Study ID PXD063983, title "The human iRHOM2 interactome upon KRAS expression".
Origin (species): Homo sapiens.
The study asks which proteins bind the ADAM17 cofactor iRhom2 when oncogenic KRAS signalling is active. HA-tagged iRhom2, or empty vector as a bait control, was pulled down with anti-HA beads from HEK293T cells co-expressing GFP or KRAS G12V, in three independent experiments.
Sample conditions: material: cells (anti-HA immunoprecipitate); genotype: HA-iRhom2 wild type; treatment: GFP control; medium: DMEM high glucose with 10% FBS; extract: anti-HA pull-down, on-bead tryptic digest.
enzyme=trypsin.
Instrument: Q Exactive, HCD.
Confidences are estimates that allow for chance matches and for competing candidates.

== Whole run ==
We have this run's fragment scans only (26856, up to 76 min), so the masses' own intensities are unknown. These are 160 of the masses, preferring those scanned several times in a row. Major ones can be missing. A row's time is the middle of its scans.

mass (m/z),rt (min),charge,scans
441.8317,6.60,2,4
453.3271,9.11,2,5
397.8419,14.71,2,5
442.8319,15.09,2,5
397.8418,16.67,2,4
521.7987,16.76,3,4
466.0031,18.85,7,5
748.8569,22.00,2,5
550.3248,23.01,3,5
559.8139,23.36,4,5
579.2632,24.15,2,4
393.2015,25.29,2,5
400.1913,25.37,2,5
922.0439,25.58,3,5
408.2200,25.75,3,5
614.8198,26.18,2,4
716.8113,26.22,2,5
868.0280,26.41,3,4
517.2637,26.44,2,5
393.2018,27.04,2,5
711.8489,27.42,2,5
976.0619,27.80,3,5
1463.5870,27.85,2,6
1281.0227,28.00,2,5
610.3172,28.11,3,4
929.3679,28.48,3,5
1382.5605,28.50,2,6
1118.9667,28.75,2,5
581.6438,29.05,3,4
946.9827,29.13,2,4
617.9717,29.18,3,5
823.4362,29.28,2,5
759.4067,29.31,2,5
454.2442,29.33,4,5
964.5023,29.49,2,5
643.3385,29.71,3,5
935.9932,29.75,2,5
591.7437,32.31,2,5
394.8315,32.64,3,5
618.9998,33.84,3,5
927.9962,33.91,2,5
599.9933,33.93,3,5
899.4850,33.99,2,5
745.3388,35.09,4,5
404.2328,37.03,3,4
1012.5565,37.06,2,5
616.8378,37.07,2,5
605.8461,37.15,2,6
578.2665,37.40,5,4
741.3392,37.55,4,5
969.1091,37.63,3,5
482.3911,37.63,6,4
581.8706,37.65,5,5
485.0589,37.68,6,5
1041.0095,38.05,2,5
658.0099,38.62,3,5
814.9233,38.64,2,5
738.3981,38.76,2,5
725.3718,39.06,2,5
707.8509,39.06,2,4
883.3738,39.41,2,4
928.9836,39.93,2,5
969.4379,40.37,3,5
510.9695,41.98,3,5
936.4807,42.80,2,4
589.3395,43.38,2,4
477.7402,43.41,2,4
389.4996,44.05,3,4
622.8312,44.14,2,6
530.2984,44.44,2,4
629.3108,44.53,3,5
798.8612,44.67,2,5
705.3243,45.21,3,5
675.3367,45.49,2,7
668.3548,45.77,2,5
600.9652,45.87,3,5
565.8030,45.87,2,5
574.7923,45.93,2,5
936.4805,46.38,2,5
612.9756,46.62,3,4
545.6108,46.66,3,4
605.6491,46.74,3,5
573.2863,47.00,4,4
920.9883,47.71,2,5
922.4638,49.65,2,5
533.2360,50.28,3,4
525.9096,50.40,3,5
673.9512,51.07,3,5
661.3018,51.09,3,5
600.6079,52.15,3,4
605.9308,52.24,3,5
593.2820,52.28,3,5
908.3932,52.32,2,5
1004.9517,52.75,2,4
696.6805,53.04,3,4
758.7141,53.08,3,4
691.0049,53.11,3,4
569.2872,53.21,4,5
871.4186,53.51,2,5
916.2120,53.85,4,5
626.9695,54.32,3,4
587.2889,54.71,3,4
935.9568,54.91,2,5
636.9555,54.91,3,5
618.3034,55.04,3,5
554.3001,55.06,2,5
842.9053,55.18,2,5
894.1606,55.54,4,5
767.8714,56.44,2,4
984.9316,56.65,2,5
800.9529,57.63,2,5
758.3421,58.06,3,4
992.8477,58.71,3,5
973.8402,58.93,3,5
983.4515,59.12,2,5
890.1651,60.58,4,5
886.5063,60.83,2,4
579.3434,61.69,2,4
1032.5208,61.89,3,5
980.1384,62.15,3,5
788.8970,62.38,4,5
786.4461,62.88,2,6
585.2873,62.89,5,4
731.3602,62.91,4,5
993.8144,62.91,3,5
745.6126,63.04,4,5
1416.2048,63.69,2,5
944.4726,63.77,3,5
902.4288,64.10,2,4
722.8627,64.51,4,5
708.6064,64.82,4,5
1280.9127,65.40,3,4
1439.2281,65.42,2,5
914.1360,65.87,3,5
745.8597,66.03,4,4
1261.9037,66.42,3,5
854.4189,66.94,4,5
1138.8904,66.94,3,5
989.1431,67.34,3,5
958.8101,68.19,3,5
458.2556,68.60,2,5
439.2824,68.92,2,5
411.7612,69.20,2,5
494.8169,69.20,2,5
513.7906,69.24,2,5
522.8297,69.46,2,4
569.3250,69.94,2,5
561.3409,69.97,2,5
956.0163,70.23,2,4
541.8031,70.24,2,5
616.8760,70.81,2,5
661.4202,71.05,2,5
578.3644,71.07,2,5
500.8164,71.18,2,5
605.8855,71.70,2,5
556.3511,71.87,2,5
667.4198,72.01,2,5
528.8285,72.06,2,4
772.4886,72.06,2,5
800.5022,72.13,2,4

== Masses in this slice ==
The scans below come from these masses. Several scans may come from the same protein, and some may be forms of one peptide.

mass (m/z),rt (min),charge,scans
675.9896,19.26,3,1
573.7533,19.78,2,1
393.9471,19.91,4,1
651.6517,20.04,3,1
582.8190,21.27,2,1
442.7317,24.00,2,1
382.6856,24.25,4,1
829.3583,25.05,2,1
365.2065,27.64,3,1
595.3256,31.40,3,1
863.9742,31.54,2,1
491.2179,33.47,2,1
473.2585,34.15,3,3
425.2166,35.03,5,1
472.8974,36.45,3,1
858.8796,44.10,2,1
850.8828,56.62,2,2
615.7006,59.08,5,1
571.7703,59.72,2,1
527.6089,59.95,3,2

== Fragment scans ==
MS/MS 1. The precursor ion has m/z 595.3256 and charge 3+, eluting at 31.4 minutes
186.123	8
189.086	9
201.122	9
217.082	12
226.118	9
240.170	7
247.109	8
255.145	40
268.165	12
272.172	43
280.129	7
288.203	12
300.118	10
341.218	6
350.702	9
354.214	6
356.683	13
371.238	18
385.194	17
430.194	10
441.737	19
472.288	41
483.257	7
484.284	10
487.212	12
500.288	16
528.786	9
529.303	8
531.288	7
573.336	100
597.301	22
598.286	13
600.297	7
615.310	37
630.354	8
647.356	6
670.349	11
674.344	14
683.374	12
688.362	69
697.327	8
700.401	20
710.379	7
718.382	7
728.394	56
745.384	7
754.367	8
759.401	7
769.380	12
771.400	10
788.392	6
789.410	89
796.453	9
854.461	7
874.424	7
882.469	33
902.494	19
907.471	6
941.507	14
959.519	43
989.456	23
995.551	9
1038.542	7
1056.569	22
Ion assignments: 272.172 y2 +PR; 371.238 y3 +V; 472.288 y4 +T; 573.336 y5 +T; 688.362 y6 +D; 789.410 y7 +T; 902.494 y8 +L; 959.519 y9 +G; 1056.569 y10 +P; 528.786 y10(2+); 186.123 b1 +[+57.0215]-K; 615.310 b5; 728.394 b6 +I; 882.469 b8 +PG; 441.737 b8(2+); 995.551 b9 +L; 255.145 y2-17; 354.214 y3-17; 670.349 y6-18; 941.507 y9-18; 226.118 b2-17; 483.257 b4-17; 597.301 b5-18; 598.286 b5-17; 710.379 b6-18; 700.401 a6; 189.086 internal TD-28; 201.122 internal TV; 217.082 internal TD; 268.165 internal IPG; 430.194 internal GEKD
Match: [+57.0215]-KGEKDIPGLTDTTVPR
ID confidence: 70%

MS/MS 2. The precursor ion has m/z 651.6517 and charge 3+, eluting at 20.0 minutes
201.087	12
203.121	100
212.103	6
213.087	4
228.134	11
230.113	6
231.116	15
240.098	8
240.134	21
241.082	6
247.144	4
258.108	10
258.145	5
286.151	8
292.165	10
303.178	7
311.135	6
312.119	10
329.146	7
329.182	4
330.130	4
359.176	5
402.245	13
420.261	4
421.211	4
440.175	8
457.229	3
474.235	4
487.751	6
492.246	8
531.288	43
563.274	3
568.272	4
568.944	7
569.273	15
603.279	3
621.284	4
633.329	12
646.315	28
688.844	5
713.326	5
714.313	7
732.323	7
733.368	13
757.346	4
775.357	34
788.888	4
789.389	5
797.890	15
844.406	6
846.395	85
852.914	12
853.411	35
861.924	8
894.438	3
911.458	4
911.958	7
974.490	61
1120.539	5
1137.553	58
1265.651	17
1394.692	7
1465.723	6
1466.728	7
Ion assignments: 303.178 y2 +QR; 402.245 y3 +V; 531.288 y4 +E; 646.315 y5 +D; 775.357 y6 +E; 846.395 y7 +A; 974.490 y8 +K; 487.751 y8(2+); 1137.553 y9 +Y; 1265.651 y10 +K; 633.329 y10(2+); 1394.692 y11 +E; 1465.723 y12 +A; 733.368 y12(2+); 797.890 y13(2+) +E; 861.924 y14(2+) +Q; 911.458 y15(2+) +V; 231.116 b2 +MV; 359.176 b3 +Q; 286.151 y2-17; 757.346 y6-18; 688.844 y11-18(2+); 788.888 y13-18(2+); 852.914 y14-18(2+); 853.411 y14-17(2+); 203.121 a2; 201.087 internal EA; 228.134 internal VQ; 230.113 internal QE-28; 240.098 internal QE-18; 240.134 internal EK-18; 258.108 internal QE; 258.145 internal EK; 292.165 internal KY; 311.135 internal QEA-18; 312.119 internal EAE-18; 329.146 internal QEA; 329.182 internal AEK; 330.130 internal EAE; 420.261 internal KYK; 421.211 internal EKY; 492.246 internal AEKY; 789.389 y13-18(2+) 13C; 911.958 y15(2+) 13C; 1466.728 y12 13C
Match: MVQEAEKYKAEDEVQR
ID confidence: 99%

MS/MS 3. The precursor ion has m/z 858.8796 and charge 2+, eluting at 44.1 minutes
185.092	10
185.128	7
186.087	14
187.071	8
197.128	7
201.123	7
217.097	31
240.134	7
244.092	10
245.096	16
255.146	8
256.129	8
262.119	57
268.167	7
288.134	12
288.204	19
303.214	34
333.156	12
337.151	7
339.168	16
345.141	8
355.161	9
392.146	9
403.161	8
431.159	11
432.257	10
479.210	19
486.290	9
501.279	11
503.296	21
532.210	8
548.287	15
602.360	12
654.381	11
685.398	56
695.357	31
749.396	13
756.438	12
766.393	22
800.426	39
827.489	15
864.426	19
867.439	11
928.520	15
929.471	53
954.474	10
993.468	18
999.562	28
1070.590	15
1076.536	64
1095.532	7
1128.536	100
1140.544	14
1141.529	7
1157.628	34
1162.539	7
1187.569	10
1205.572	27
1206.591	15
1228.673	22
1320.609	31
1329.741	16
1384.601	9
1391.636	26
Ion assignments: 303.214 y2 +KR; 432.257 y3 +E; 503.296 y4 +A; 602.360 y5 +V; 749.396 y6 +M[+15.9949]; 864.426 y7 +D; 993.468 y8 +E; 1140.544 y9 +F; 1384.601 y11 +DE; 262.119 b2 +FN; 333.156 b3 +A; 800.426 y7-64; 929.471 y8-64; 1076.536 y9-64; 1205.572 y10-64; 1320.609 y11-64; 1391.636 y12-64; 431.159 b4-17; 392.146 internal DEF
Match: FNADEFEDM[+15.9949]VAEKR
ID confidence: 99%
Looks chimeric with: IATTTASAATAAAIGATPR [z=2] - 185.128 b2; 501.279 y5; 685.398 y7; 756.438 y8; 928.520 y10; 999.562 y11; 1070.590 y12; 1157.628 y13

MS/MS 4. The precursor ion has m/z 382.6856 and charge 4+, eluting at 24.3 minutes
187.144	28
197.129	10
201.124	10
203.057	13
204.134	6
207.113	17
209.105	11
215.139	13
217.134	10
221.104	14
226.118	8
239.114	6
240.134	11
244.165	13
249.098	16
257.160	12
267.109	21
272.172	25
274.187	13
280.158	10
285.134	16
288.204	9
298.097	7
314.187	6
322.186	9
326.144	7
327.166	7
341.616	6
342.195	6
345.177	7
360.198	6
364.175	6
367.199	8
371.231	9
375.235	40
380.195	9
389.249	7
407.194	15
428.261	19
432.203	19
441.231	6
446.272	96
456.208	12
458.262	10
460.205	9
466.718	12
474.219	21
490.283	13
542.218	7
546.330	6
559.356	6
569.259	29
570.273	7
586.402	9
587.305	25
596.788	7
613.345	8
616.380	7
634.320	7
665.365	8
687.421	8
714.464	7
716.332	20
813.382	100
Ion assignments: 272.172 y2 +PR; 432.203 y3 +C[+57.0215]; 569.259 y4 +H; 285.134 y4(2+); 716.332 y5 +F; 813.382 y6 +P; 407.194 y6(2+); 596.788 y9(2+) +LEH; 207.113 a2; 380.195 internal LEH; 542.218 internal PFHC[+57.0215]
Match: YATLEHPFHC[+57.0215]PR
ID confidence: 99%

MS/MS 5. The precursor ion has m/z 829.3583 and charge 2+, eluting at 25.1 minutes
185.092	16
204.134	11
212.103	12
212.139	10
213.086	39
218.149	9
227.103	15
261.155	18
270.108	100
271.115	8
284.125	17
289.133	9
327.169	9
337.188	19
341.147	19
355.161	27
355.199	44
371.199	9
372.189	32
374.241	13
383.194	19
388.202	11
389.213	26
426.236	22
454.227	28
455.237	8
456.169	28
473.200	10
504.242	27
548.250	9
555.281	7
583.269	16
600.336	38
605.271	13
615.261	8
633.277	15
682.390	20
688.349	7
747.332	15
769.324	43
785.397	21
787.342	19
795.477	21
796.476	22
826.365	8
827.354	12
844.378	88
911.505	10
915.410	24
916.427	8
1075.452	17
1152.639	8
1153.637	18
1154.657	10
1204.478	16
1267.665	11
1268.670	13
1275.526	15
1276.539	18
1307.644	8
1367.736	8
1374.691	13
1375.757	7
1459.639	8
Ion assignments: 204.134 y2 +GK; 261.155 y3 +G; 389.213 y4 +Q; 504.242 y5 +D; 633.277 y6 +E; 747.332 y7 +N; 844.378 y8 +P; 915.410 y9 +A; 1075.452 y10 +C[+57.0215]; 1204.478 y11 +E; 1275.526 y12 +A; 213.086 b2 +PD; 270.108 b3 +G; 383.194 b4 +L; 454.227 b5 +A; 583.269 b6 +E; 372.189 y4-17; 615.261 y6-18; 826.365 y8-18; 827.354 y8-17; 185.092 a2; 355.199 a4; 426.236 a5; 212.103 internal PN; 341.147 internal PNE; 456.169 internal PNED; 1276.539 y12 13C
Match: PDGLAEC[+57.0215]APNEDQGGK
ID confidence: 99%

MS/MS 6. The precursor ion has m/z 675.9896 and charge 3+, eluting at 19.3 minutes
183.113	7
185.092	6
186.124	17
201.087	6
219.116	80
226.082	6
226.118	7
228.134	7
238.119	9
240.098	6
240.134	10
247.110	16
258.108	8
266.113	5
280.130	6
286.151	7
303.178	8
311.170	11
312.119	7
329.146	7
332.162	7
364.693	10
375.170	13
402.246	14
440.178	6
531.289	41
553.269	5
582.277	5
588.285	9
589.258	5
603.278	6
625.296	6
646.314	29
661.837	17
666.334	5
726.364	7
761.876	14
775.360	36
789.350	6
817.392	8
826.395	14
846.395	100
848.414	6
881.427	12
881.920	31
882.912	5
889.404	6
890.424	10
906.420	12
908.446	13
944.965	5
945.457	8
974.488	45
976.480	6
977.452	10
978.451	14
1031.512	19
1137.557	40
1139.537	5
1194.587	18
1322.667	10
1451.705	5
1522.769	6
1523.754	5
Relative to scan 2, the neutral mass is about 73.01 Da heavier. Shared peaks include scan 2's y2, y3, y4, y5, y6, y7, y8 and y9.
Ion assignments: 303.178 y2 +QR; 402.246 y3 +V; 531.289 y4 +E; 646.314 y5 +D; 775.360 y6 +E; 846.395 y7 +A; 974.488 y8 +K; 1137.557 y9 +Y; 1322.667 y10 +K[+57.0215]; 661.837 y10(2+); 1451.705 y11 +E; 726.364 y11(2+); 1522.769 y12 +A; 761.876 y12(2+); 826.395 y13(2+) +E; 890.424 y14(2+) +Q; 247.110 b2 +M[+15.9949]V; 375.170 b3 +Q; 889.404 b7; 286.151 y2-17; 817.392 y13-18(2+); 881.427 y14-18(2+); 881.920 y14-17(2+); 183.113 b2-64; 311.170 b3-64; 582.277 b9-17(2+); 219.116 a2; 201.087 internal EA; 228.134 internal VQ; 240.098 internal QE-18; 258.108 internal QE; 329.146 internal QEA
Match: M[+15.9949]VQEAEK[+57.0215]YKAEDEVQR
ID confidence: 70%
Could also be: M[+15.9949]VQEAEKYK[+57.0215]AEDEVQR, 20%
The site of the modification is ambiguous.

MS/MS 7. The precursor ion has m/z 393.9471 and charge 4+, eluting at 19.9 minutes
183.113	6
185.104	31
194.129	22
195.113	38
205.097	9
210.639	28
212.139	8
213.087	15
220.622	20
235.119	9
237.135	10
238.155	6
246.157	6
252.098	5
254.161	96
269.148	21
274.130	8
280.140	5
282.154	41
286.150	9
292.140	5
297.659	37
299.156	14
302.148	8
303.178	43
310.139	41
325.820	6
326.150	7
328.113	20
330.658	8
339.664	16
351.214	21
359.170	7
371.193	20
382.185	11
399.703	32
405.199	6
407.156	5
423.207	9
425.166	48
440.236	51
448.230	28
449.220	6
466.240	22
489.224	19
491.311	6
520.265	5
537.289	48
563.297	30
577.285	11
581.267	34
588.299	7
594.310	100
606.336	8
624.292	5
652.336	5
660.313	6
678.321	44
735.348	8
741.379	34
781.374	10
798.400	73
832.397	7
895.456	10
Ion assignments: 303.178 y2 +QR; 440.236 y3 +H; 220.622 y3(2+); 537.289 y4 +P; 269.148 y4(2+); 594.310 y5 +G; 297.659 y5(2+); 741.379 y6 +F; 371.193 y6(2+); 798.400 y7 +G; 399.703 y7(2+); 895.456 y8 +P; 448.230 y8(2+); 299.156 y8(3+); 660.313 y12(2+); 254.161 b2 +PR; 351.214 b3 +P; 563.297 b5 +PD; 282.154 b5(2+); 678.321 b6 +D; 339.664 b6(2+); 832.397 b8 +PG; 286.150 y2-17; 423.207 y3-17; 520.265 y4-17; 577.285 y5-17; 781.374 y7-17; 237.135 b2-17; 330.658 b6-18(2+); 195.113 internal PP; 205.097 internal GF; 213.087 internal PD; 235.119 internal PH; 292.140 internal GPH; 302.148 internal PGF; 310.139 internal PPD; 328.113 internal PDD; 359.170 internal PGFG; 425.166 internal PPDD; 466.240 internal RPPD
Match: PRPPDDPGFGPHQR
ID confidence: 99%

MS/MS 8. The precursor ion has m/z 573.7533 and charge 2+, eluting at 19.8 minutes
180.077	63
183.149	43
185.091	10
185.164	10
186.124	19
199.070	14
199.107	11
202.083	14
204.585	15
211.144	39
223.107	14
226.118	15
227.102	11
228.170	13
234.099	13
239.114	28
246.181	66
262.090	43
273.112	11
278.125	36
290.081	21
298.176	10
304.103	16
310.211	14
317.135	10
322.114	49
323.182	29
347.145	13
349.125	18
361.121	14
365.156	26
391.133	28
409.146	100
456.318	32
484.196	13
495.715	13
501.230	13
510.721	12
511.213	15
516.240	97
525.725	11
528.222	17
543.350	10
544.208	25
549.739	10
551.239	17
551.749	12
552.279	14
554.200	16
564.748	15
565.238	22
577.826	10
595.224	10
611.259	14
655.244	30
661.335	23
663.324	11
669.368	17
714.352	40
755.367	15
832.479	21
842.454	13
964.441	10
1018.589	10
Ion assignments: no assignments
Match: no reliable match

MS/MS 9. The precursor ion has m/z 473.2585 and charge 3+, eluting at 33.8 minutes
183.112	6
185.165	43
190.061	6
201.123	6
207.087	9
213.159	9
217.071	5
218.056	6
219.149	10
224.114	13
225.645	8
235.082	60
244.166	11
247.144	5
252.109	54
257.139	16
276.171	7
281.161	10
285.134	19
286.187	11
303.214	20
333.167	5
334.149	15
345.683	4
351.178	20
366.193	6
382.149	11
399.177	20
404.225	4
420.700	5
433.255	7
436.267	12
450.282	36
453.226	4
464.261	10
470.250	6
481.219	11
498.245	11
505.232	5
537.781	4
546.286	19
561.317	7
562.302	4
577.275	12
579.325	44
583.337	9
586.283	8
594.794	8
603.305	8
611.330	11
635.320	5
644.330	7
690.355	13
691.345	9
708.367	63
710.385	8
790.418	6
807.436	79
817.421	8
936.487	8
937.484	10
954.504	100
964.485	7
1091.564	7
Ion assignments: 303.214 y2 +KR; 450.282 y3 +F; 225.645 y3(2+); 579.325 y4 +E; 708.367 y5 +E; 807.436 y6 +V; 404.225 y6(2+); 954.504 y7 +F; 1091.564 y8 +H; 546.286 y8(2+); 603.305 y9(2+) +N; 213.159 b2 +LV; 464.261 b4 +NH; 611.330 b5 +F; 286.187 y2-17; 433.255 y3-17; 561.317 y4-18; 562.302 y4-17; 281.161 y4-18(2+); 690.355 y5-18; 691.345 y5-17; 345.683 y5-18(2+); 936.487 y7-18; 937.484 y7-17; 594.794 y9-17(2+); 644.330 y10-17(2+); 185.165 a2; 436.267 a4; 583.337 a5; 219.149 internal FV-28; 224.114 internal NH-28; 247.144 internal FV; 252.109 internal NH; 257.139 internal HF-28; 276.171 internal FK; 285.134 internal HF; 351.178 internal VNH; 399.177 internal NHF; 498.245 internal VNHF; 505.232 internal FVEE
Match: LVNHFVEEFKR
ID confidence: 99%

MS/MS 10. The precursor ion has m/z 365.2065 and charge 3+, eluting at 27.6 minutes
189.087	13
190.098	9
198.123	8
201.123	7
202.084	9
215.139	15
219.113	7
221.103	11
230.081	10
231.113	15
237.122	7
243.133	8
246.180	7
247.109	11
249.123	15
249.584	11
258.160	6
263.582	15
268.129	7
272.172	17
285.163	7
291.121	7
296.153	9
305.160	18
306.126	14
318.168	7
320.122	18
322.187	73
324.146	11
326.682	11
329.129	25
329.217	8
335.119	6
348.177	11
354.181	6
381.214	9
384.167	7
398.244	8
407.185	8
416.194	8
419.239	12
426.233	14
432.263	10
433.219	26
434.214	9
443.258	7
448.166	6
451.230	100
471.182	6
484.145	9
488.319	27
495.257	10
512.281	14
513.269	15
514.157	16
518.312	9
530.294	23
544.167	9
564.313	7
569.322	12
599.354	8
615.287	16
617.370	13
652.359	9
Ion assignments: 322.187 y2 +FR; 451.230 y3 +E; 564.313 y4 +I; 329.217 b3 +KSL; 443.258 b4 +N; 530.294 b5 +S; 305.160 y2-17; 433.219 y3-18; 198.123 b2-18; 426.233 b4-17; 512.281 b5-18; 513.269 b5-17
Match: KSLNSIEFR
ID confidence: 99%

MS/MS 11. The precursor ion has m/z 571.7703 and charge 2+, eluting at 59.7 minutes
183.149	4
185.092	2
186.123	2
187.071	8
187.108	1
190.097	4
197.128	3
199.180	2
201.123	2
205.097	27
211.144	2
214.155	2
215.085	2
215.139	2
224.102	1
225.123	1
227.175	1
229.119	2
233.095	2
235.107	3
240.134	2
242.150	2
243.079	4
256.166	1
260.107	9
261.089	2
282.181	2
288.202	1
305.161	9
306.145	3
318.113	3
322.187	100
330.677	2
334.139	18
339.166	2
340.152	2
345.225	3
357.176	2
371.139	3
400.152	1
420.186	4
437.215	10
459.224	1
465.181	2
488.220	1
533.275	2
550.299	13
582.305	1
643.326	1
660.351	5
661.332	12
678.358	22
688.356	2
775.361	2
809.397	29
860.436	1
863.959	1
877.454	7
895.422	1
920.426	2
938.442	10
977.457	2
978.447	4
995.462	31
Ion assignments: 322.187 y2 +FR; 437.215 y3 +D; 550.299 y4 +L; 678.358 y5 +Q; 809.397 y6 +M; 938.442 y7 +E; 995.462 y8 +G; 205.097 b2 +FG; 334.139 b3 +E; 465.181 b4 +M; 305.161 y2-17; 420.186 y3-17; 533.275 y4-17; 660.351 y5-18; 661.332 y5-17; 330.677 y5-18(2+); 920.426 y7-18; 977.457 y8-18; 306.145 a3; 187.071 internal GE; 201.123 internal LD-28; 214.155 internal QL-28; 229.119 internal LD; 233.095 internal EM-28; 242.150 internal QL; 243.079 internal EM-18; 260.107 internal MQ; 261.089 internal EM; 318.113 internal GEM; 357.176 internal QLD; 488.220 internal MQLD
Match: FGEMQLDFR
ID confidence: 99%

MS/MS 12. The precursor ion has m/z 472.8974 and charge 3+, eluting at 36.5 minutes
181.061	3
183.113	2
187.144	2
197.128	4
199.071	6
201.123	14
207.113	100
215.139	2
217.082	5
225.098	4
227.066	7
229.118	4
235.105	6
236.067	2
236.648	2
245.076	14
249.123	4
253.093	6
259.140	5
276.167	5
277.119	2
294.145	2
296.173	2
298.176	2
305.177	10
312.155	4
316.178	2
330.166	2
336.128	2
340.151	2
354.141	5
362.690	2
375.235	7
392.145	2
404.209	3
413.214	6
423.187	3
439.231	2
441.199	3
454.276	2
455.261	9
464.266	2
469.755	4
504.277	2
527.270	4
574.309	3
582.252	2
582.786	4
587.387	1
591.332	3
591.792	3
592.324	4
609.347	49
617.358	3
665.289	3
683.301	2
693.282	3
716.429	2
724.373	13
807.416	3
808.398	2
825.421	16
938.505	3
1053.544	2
Ion assignments: 276.167 y2 +TR; 375.235 y3 +V; 236.648 y4(2+) +P; 609.347 y5 +H; 305.177 y5(2+); 724.373 y6 +D; 362.690 y6(2+); 825.421 y7 +T; 413.214 y7(2+); 938.505 y8 +L; 469.755 y8(2+); 527.270 y9(2+) +D; 591.792 y10(2+) +E; 235.105 b2 +SF; 259.140 y2-17; 454.276 y4-18; 455.261 y4-17; 591.332 y5-18; 592.324 y5-17; 296.173 y5-18(2+); 807.416 y7-18; 808.398 y7-17; 404.209 y7-18(2+); 582.786 y10-18(2+); 207.113 a2; 183.113 internal VT-18; 187.144 internal LT-28; 197.128 internal PV; 199.071 internal TD-18; 201.123 internal VT; 215.139 internal LT; 217.082 internal TD; 225.098 internal DH-28; 227.066 internal ED-18; 229.118 internal DL; 245.076 internal ED; 249.123 internal FE-28; 253.093 internal DH; 277.119 internal FE; 298.176 internal PVT; 312.155 internal DLT-18; 330.166 internal DLT; 336.128 internal TDH-18; 354.141 internal TDH; 392.145 internal FED
Match: SFEDLTDHPVTR
ID confidence: 99%

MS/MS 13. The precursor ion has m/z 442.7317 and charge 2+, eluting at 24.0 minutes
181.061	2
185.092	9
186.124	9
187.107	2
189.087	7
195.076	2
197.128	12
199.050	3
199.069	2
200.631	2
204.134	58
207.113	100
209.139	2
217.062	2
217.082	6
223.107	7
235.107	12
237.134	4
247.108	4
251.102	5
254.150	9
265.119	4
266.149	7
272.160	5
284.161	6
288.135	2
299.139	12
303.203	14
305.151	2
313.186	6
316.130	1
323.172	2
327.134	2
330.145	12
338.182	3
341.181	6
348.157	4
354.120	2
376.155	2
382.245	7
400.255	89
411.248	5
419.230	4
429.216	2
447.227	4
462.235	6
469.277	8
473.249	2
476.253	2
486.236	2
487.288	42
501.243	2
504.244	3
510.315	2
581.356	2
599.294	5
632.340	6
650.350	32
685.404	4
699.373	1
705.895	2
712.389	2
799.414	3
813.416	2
Ion assignments: 204.134 y2 +GK; 303.203 y3 +V; 400.255 y4 +P; 200.631 y4(2+); 487.288 y5 +S; 650.350 y6 +Y; 813.416 y7 +Y; 235.107 b2 +AY; 186.124 y2-18; 187.107 y2-17; 382.245 y4-18; 469.277 y5-18; 632.340 y6-18; 207.113 a2; 185.092 internal SP; 197.128 internal PV; 223.107 internal YS-28; 251.102 internal YS; 254.150 internal PVG; 266.149 internal SPV-18; 284.161 internal SPV; 299.139 internal YY-28; 327.134 internal YY; 330.145 internal YSP-18; 341.181 internal SPVG; 348.157 internal YSP; 447.227 internal YSPV
Match: AYYSPVGK
ID confidence: 99%

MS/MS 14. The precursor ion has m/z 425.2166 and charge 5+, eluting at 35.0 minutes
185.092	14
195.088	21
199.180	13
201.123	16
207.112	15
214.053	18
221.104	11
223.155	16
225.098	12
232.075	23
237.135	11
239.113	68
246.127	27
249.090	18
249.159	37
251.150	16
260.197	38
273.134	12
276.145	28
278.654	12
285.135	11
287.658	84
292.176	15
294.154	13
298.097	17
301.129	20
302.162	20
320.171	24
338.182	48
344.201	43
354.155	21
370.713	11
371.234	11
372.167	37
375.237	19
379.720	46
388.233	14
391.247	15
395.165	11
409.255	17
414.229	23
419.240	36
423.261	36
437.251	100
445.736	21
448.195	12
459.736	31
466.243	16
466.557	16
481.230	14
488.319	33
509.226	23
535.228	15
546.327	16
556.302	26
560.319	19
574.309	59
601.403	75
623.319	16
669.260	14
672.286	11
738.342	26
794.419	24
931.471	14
Ion assignments: 260.197 y2 +IK; 423.261 y3 +Y; 560.319 y4 +H; 794.419 y6 +SF; 931.471 y7 +H; 466.243 y7(2+); 239.113 b2 +HT; 338.182 b3 +V; 437.251 b4 +V; 574.309 b5 +H; 287.658 b5(2+); 344.201 b6(2+) +L; 379.720 b7(2+) +A; 459.736 b8(2+) +C[+57.0215]; 221.104 b2-18; 320.171 b3-18; 419.240 b4-18; 556.302 b5-18; 278.654 b5-18(2+); 370.713 b7-18(2+); 409.255 a4; 201.123 internal TV; 223.155 internal HL-28; 225.098 internal HS; 232.075 internal AC[+57.0215]; 237.135 internal VH; 251.150 internal HL; 273.134 internal HY-28; 285.135 internal FH; 298.097 internal C[+57.0215]H; 301.129 internal HY; 354.155 internal HSF-18; 372.167 internal HSF; 448.195 internal FHY; 509.226 internal HSFH; 535.228 internal SFHY
Match: HTVVHLAC[+57.0215]IC[+57.0215]HSFHYIK
ID confidence: 99%

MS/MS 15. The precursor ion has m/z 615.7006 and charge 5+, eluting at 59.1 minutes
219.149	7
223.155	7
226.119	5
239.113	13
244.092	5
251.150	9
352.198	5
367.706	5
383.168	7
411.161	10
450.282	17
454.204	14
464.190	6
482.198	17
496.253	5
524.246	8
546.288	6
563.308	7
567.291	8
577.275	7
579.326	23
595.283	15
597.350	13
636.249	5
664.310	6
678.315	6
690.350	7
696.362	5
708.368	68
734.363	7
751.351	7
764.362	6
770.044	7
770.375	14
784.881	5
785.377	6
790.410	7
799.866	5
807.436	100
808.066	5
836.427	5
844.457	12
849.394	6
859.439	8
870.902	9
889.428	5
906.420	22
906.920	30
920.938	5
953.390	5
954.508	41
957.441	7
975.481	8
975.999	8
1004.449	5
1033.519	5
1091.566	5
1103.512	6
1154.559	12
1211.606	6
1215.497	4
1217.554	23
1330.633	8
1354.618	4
Against scan 9, this peptide measures about 1656.71 Da heavier. Shared peaks include scan 9's y3, y4, y5, y6, y7, y8 and y8(2+).
Ion assignments: 450.282 y3 +FKR; 579.326 y4 +E; 708.368 y5 +E; 807.436 y6 +V; 954.508 y7 +F; 1091.566 y8 +H; 546.288 y8(2+); 844.457 y13(2+); 563.308 y13(3+); 1154.559 y19(2+); 770.044 y19(3+); 790.410 y6-17; 226.119 b3-18; 223.155 internal HL-28; 239.113 internal TH; 244.092 internal AGD; 251.150 internal HL; 352.198 internal THL; 411.161 internal GDTH; 770.375 y19(3+) 13C
Match: ATAGDTHLGGEDFDNRLVNHFVEEFKR
ID confidence: 90%

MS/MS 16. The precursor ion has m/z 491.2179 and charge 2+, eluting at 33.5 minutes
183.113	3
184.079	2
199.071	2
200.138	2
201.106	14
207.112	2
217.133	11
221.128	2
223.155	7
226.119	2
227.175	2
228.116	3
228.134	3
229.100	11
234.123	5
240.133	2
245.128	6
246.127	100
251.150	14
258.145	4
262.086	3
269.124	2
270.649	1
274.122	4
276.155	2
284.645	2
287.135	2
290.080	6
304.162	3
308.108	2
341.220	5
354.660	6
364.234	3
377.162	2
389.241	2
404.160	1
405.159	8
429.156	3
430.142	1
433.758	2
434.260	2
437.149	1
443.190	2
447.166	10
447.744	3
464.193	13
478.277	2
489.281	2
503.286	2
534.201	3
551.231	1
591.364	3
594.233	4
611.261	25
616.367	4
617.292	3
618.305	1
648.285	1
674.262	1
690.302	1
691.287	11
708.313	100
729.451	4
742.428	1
Ion assignments: 304.162 y2 +ER; 464.193 y3 +C[+57.0215]; 611.261 y4 +F; 708.313 y5 +P; 354.660 y5(2+); 274.122 b2 +C[+57.0215]I; 287.135 y2-17; 447.166 y3-17; 594.233 y4-17; 690.302 y5-18; 691.287 y5-17; 246.127 a2; 217.133 internal PF-28; 245.128 internal PF; 262.086 internal C[+57.0215]E-28; 290.080 internal C[+57.0215]E; 308.108 internal FC[+57.0215]; 405.159 internal PFC[+57.0215]; 437.149 internal FC[+57.0215]E; 534.201 internal PFC[+57.0215]E
Match: C[+57.0215]IPFC[+57.0215]ER
ID confidence: 95%

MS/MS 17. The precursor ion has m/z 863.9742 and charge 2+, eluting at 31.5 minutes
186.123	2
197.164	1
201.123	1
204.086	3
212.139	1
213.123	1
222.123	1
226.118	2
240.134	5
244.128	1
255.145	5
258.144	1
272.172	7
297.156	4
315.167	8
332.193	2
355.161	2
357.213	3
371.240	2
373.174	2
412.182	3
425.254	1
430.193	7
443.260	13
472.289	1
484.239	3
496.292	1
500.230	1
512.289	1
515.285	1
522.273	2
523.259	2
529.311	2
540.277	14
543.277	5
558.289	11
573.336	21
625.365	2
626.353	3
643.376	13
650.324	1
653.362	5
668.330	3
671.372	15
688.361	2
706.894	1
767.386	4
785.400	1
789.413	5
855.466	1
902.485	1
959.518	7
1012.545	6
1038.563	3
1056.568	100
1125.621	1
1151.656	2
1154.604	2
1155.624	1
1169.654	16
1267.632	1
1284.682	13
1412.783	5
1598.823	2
Ion assignments: 272.172 y2 +PR; 371.240 y3 +V; 472.289 y4 +T; 573.336 y5 +T; 688.361 y6 +D; 789.413 y7 +T; 902.485 y8 +L; 959.518 y9 +G; 1056.568 y10 +P; 1169.654 y11 +I; 1284.682 y12 +D; 1412.783 y13 +K; 706.894 y13(2+); 1598.823 y15 +GE; 186.123 b2 +KG; 315.167 b3 +E; 443.260 b4 +K; 558.289 b5 +D; 671.372 b6 +I; 1154.604 b11; 255.145 y2-17; 1038.563 y10-18; 1151.656 y11-18; 297.156 b3-18; 425.254 b4-18; 540.277 b5-18; 653.362 b6-18; 643.376 a6; 855.466 prec-17(2+); 201.123 internal TV; 240.134 internal EK-18; 244.128 internal KD; 258.144 internal EK; 355.161 internal EKD-18; 357.213 internal KDI; 373.174 internal EKD; 430.193 internal GEKD; 484.239 internal PGLTD
Match: KGEKDIPGLTDTTVPR
ID confidence: 99%

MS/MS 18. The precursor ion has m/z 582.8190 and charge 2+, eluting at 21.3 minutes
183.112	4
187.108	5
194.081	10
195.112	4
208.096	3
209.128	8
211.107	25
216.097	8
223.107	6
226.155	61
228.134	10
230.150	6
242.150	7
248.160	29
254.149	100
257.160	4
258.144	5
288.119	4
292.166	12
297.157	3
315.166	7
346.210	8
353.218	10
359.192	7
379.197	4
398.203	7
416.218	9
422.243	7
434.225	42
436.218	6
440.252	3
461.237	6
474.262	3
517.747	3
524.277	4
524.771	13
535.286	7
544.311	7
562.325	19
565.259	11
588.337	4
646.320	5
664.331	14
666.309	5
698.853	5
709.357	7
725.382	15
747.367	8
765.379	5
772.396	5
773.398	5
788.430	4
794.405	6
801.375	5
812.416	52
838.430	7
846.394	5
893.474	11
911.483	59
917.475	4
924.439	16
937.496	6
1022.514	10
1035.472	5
Ion assignments: 248.160 y2 +TK; 434.225 y4 +GE; 562.325 y5 +K; 725.382 y6 +Y; 812.416 y7 +S; 911.483 y8 +V; 254.149 b2 +[+26.0157]-VQ; 353.218 b3 +V; 440.252 b4 +S; 788.430 b7 +YKG; 917.475 b8 +E; 230.150 y2-18; 359.192 y3-18; 416.218 y4-18; 544.311 y5-18; 794.405 y7-18; 893.474 y8-18; 1022.514 y9-17; 422.243 b4-18; 226.155 a2; 187.108 internal VS; 228.134 internal QV; 288.119 internal GET; 292.166 internal YK; 297.157 internal QVS-18; 315.166 internal QVS; 379.197 internal SYK; 436.218 internal SYKG
Match: [+26.0157]-VQVSYKGETK
ID confidence: 90%

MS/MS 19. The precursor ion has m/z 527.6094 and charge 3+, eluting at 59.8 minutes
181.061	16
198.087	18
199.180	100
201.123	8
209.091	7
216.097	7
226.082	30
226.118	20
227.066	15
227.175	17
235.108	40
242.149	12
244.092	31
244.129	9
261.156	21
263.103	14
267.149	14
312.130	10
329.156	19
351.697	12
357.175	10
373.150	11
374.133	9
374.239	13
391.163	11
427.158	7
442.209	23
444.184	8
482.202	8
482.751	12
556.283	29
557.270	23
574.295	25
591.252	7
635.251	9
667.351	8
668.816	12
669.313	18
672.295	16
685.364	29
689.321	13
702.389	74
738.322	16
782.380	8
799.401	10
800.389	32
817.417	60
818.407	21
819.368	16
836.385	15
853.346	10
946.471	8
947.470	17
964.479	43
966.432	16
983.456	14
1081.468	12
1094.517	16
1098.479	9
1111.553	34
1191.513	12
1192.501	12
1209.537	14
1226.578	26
Ion assignments: 261.156 y2 +NK; 374.239 y3 +L; 702.389 y6 +GRD; 351.697 y6(2+); 817.417 y7 +N[+0.9840]; 964.479 y8 +F; 1111.553 y9 +F; 556.283 y9(2+); 1226.578 y10 +D; 227.175 b2 +LL; 244.129 y2-17; 685.364 y6-17; 799.401 y7-18; 800.389 y7-17; 946.471 y8-18; 1094.517 y9-17; 668.816 y11-18(2+); 669.313 y11-17(2+); 199.180 a2; 216.097 internal QD-28; 235.108 internal DF-28; 242.149 internal LQ; 244.092 internal QD; 263.103 internal DF; 329.156 internal N[+0.9840]GR; 357.175 internal LQD; 391.163 internal QDF; 444.184 internal N[+0.9840]GRD
Match: LLQDFFN[+0.9840]GRDLNK
ID confidence: 99%

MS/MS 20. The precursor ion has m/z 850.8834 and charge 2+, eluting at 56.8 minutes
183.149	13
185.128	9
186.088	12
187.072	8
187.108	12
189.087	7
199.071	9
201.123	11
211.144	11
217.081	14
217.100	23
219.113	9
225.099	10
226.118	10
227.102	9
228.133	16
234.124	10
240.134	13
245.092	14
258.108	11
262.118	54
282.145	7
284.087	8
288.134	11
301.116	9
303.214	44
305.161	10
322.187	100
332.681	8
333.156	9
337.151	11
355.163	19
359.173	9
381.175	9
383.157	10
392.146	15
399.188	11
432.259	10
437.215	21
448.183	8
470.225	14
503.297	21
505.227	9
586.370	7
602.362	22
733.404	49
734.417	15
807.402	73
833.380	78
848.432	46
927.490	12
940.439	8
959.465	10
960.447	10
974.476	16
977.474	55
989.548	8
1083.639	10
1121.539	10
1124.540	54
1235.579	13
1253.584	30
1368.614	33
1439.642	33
Relative to scan 3, this peptide measures about 15.99 Da lighter. Shared peaks include scan 3's b2, b3, y2, y3, y4 and y5. Moved by the same mass: that scan's y6 to 733.404, y7 to 848.432, y8 to 977.474, y9 to 1124.540, y11 to 1368.614.
Ion assignments: 303.214 y2 +KR; 432.259 y3 +E; 503.297 y4 +A; 602.362 y5 +V; 733.404 y6 +M; 848.432 y7 +D; 977.474 y8 +E; 1124.540 y9 +F; 1253.584 y10 +E; 1368.614 y11 +D; 1439.642 y12 +A; 262.118 b2 +FN; 333.156 b3 +A; 448.183 b4 +D; 959.465 y8-18; 960.447 y8-17; 1235.579 y10-18; 245.092 b2-17; 234.124 a2; 305.161 a3; 186.088 internal NA; 187.072 internal AD; 301.116 internal NAD; 392.146 internal DEF
Match: FNADEFEDMVAEKR
ID confidence: 99%

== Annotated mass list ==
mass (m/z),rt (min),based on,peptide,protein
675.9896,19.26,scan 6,M[+15.9949]VQEAEK[+57.0215]YKAEDEVQR (site uncertain),HSPA1A
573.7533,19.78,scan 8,unassigned,-
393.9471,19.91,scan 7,PRPPDDPGFGPHQR,ADAM17
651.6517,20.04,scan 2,MVQEAEKYKAEDEVQR,HSPA1A
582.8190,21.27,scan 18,[+26.0157]-VQVSYKGETK,HSPA1A
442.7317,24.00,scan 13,AYYSPVGK,ADAM17
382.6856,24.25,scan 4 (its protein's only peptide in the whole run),YATLEHPFHC[+57.0215]PR,FZD2 (rests on one peptide)
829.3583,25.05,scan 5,PDGLAEC[+57.0215]APNEDQGGK,ADAM17
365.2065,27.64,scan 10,KSLNSIEFR,PRKDC
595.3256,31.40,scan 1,[+57.0215]-KGEKDIPGLTDTTVPR (uncertain),"RPS6, if the peptide is right"
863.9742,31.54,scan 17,KGEKDIPGLTDTTVPR,RPS6
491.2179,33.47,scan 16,C[+57.0215]IPFC[+57.0215]ER,ADAM17
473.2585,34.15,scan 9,LVNHFVEEFKR,HSPA1A
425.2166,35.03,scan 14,HTVVHLAC[+57.0215]IC[+57.0215]HSFHYIK,TECR
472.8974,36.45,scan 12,SFEDLTDHPVTR,ADAM17
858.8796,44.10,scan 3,FNADEFEDM[+15.9949]VAEKR,RPL10
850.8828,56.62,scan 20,FNADEFEDMVAEKR,RPL10
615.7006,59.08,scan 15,ATAGDTHLGGEDFDNRLVNHFVEEFKR,HSPA1A
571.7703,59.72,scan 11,FGEMQLDFR,STT3B
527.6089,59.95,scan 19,LLQDFFN[+0.9840]GRDLNK,HSPA1A

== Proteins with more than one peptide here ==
- Scans 2, 6, 9, 15, 18 and 19: 5 peptides of Heat shock 70 kDa protein 1A (HSPA1A, P0DMV8). These scans cover residues 103-112, 221-247, 349-361 and 518-533 of its 641 residues.
- Scans 5, 7, 12, 13 and 16: 5 peptides of Disintegrin and metalloproteinase domain-containing protein 17 (ADAM17, P78536). These scans cover residues 18-31, 368-375, 417-432, 578-584 and 791-802 of its 824 residues.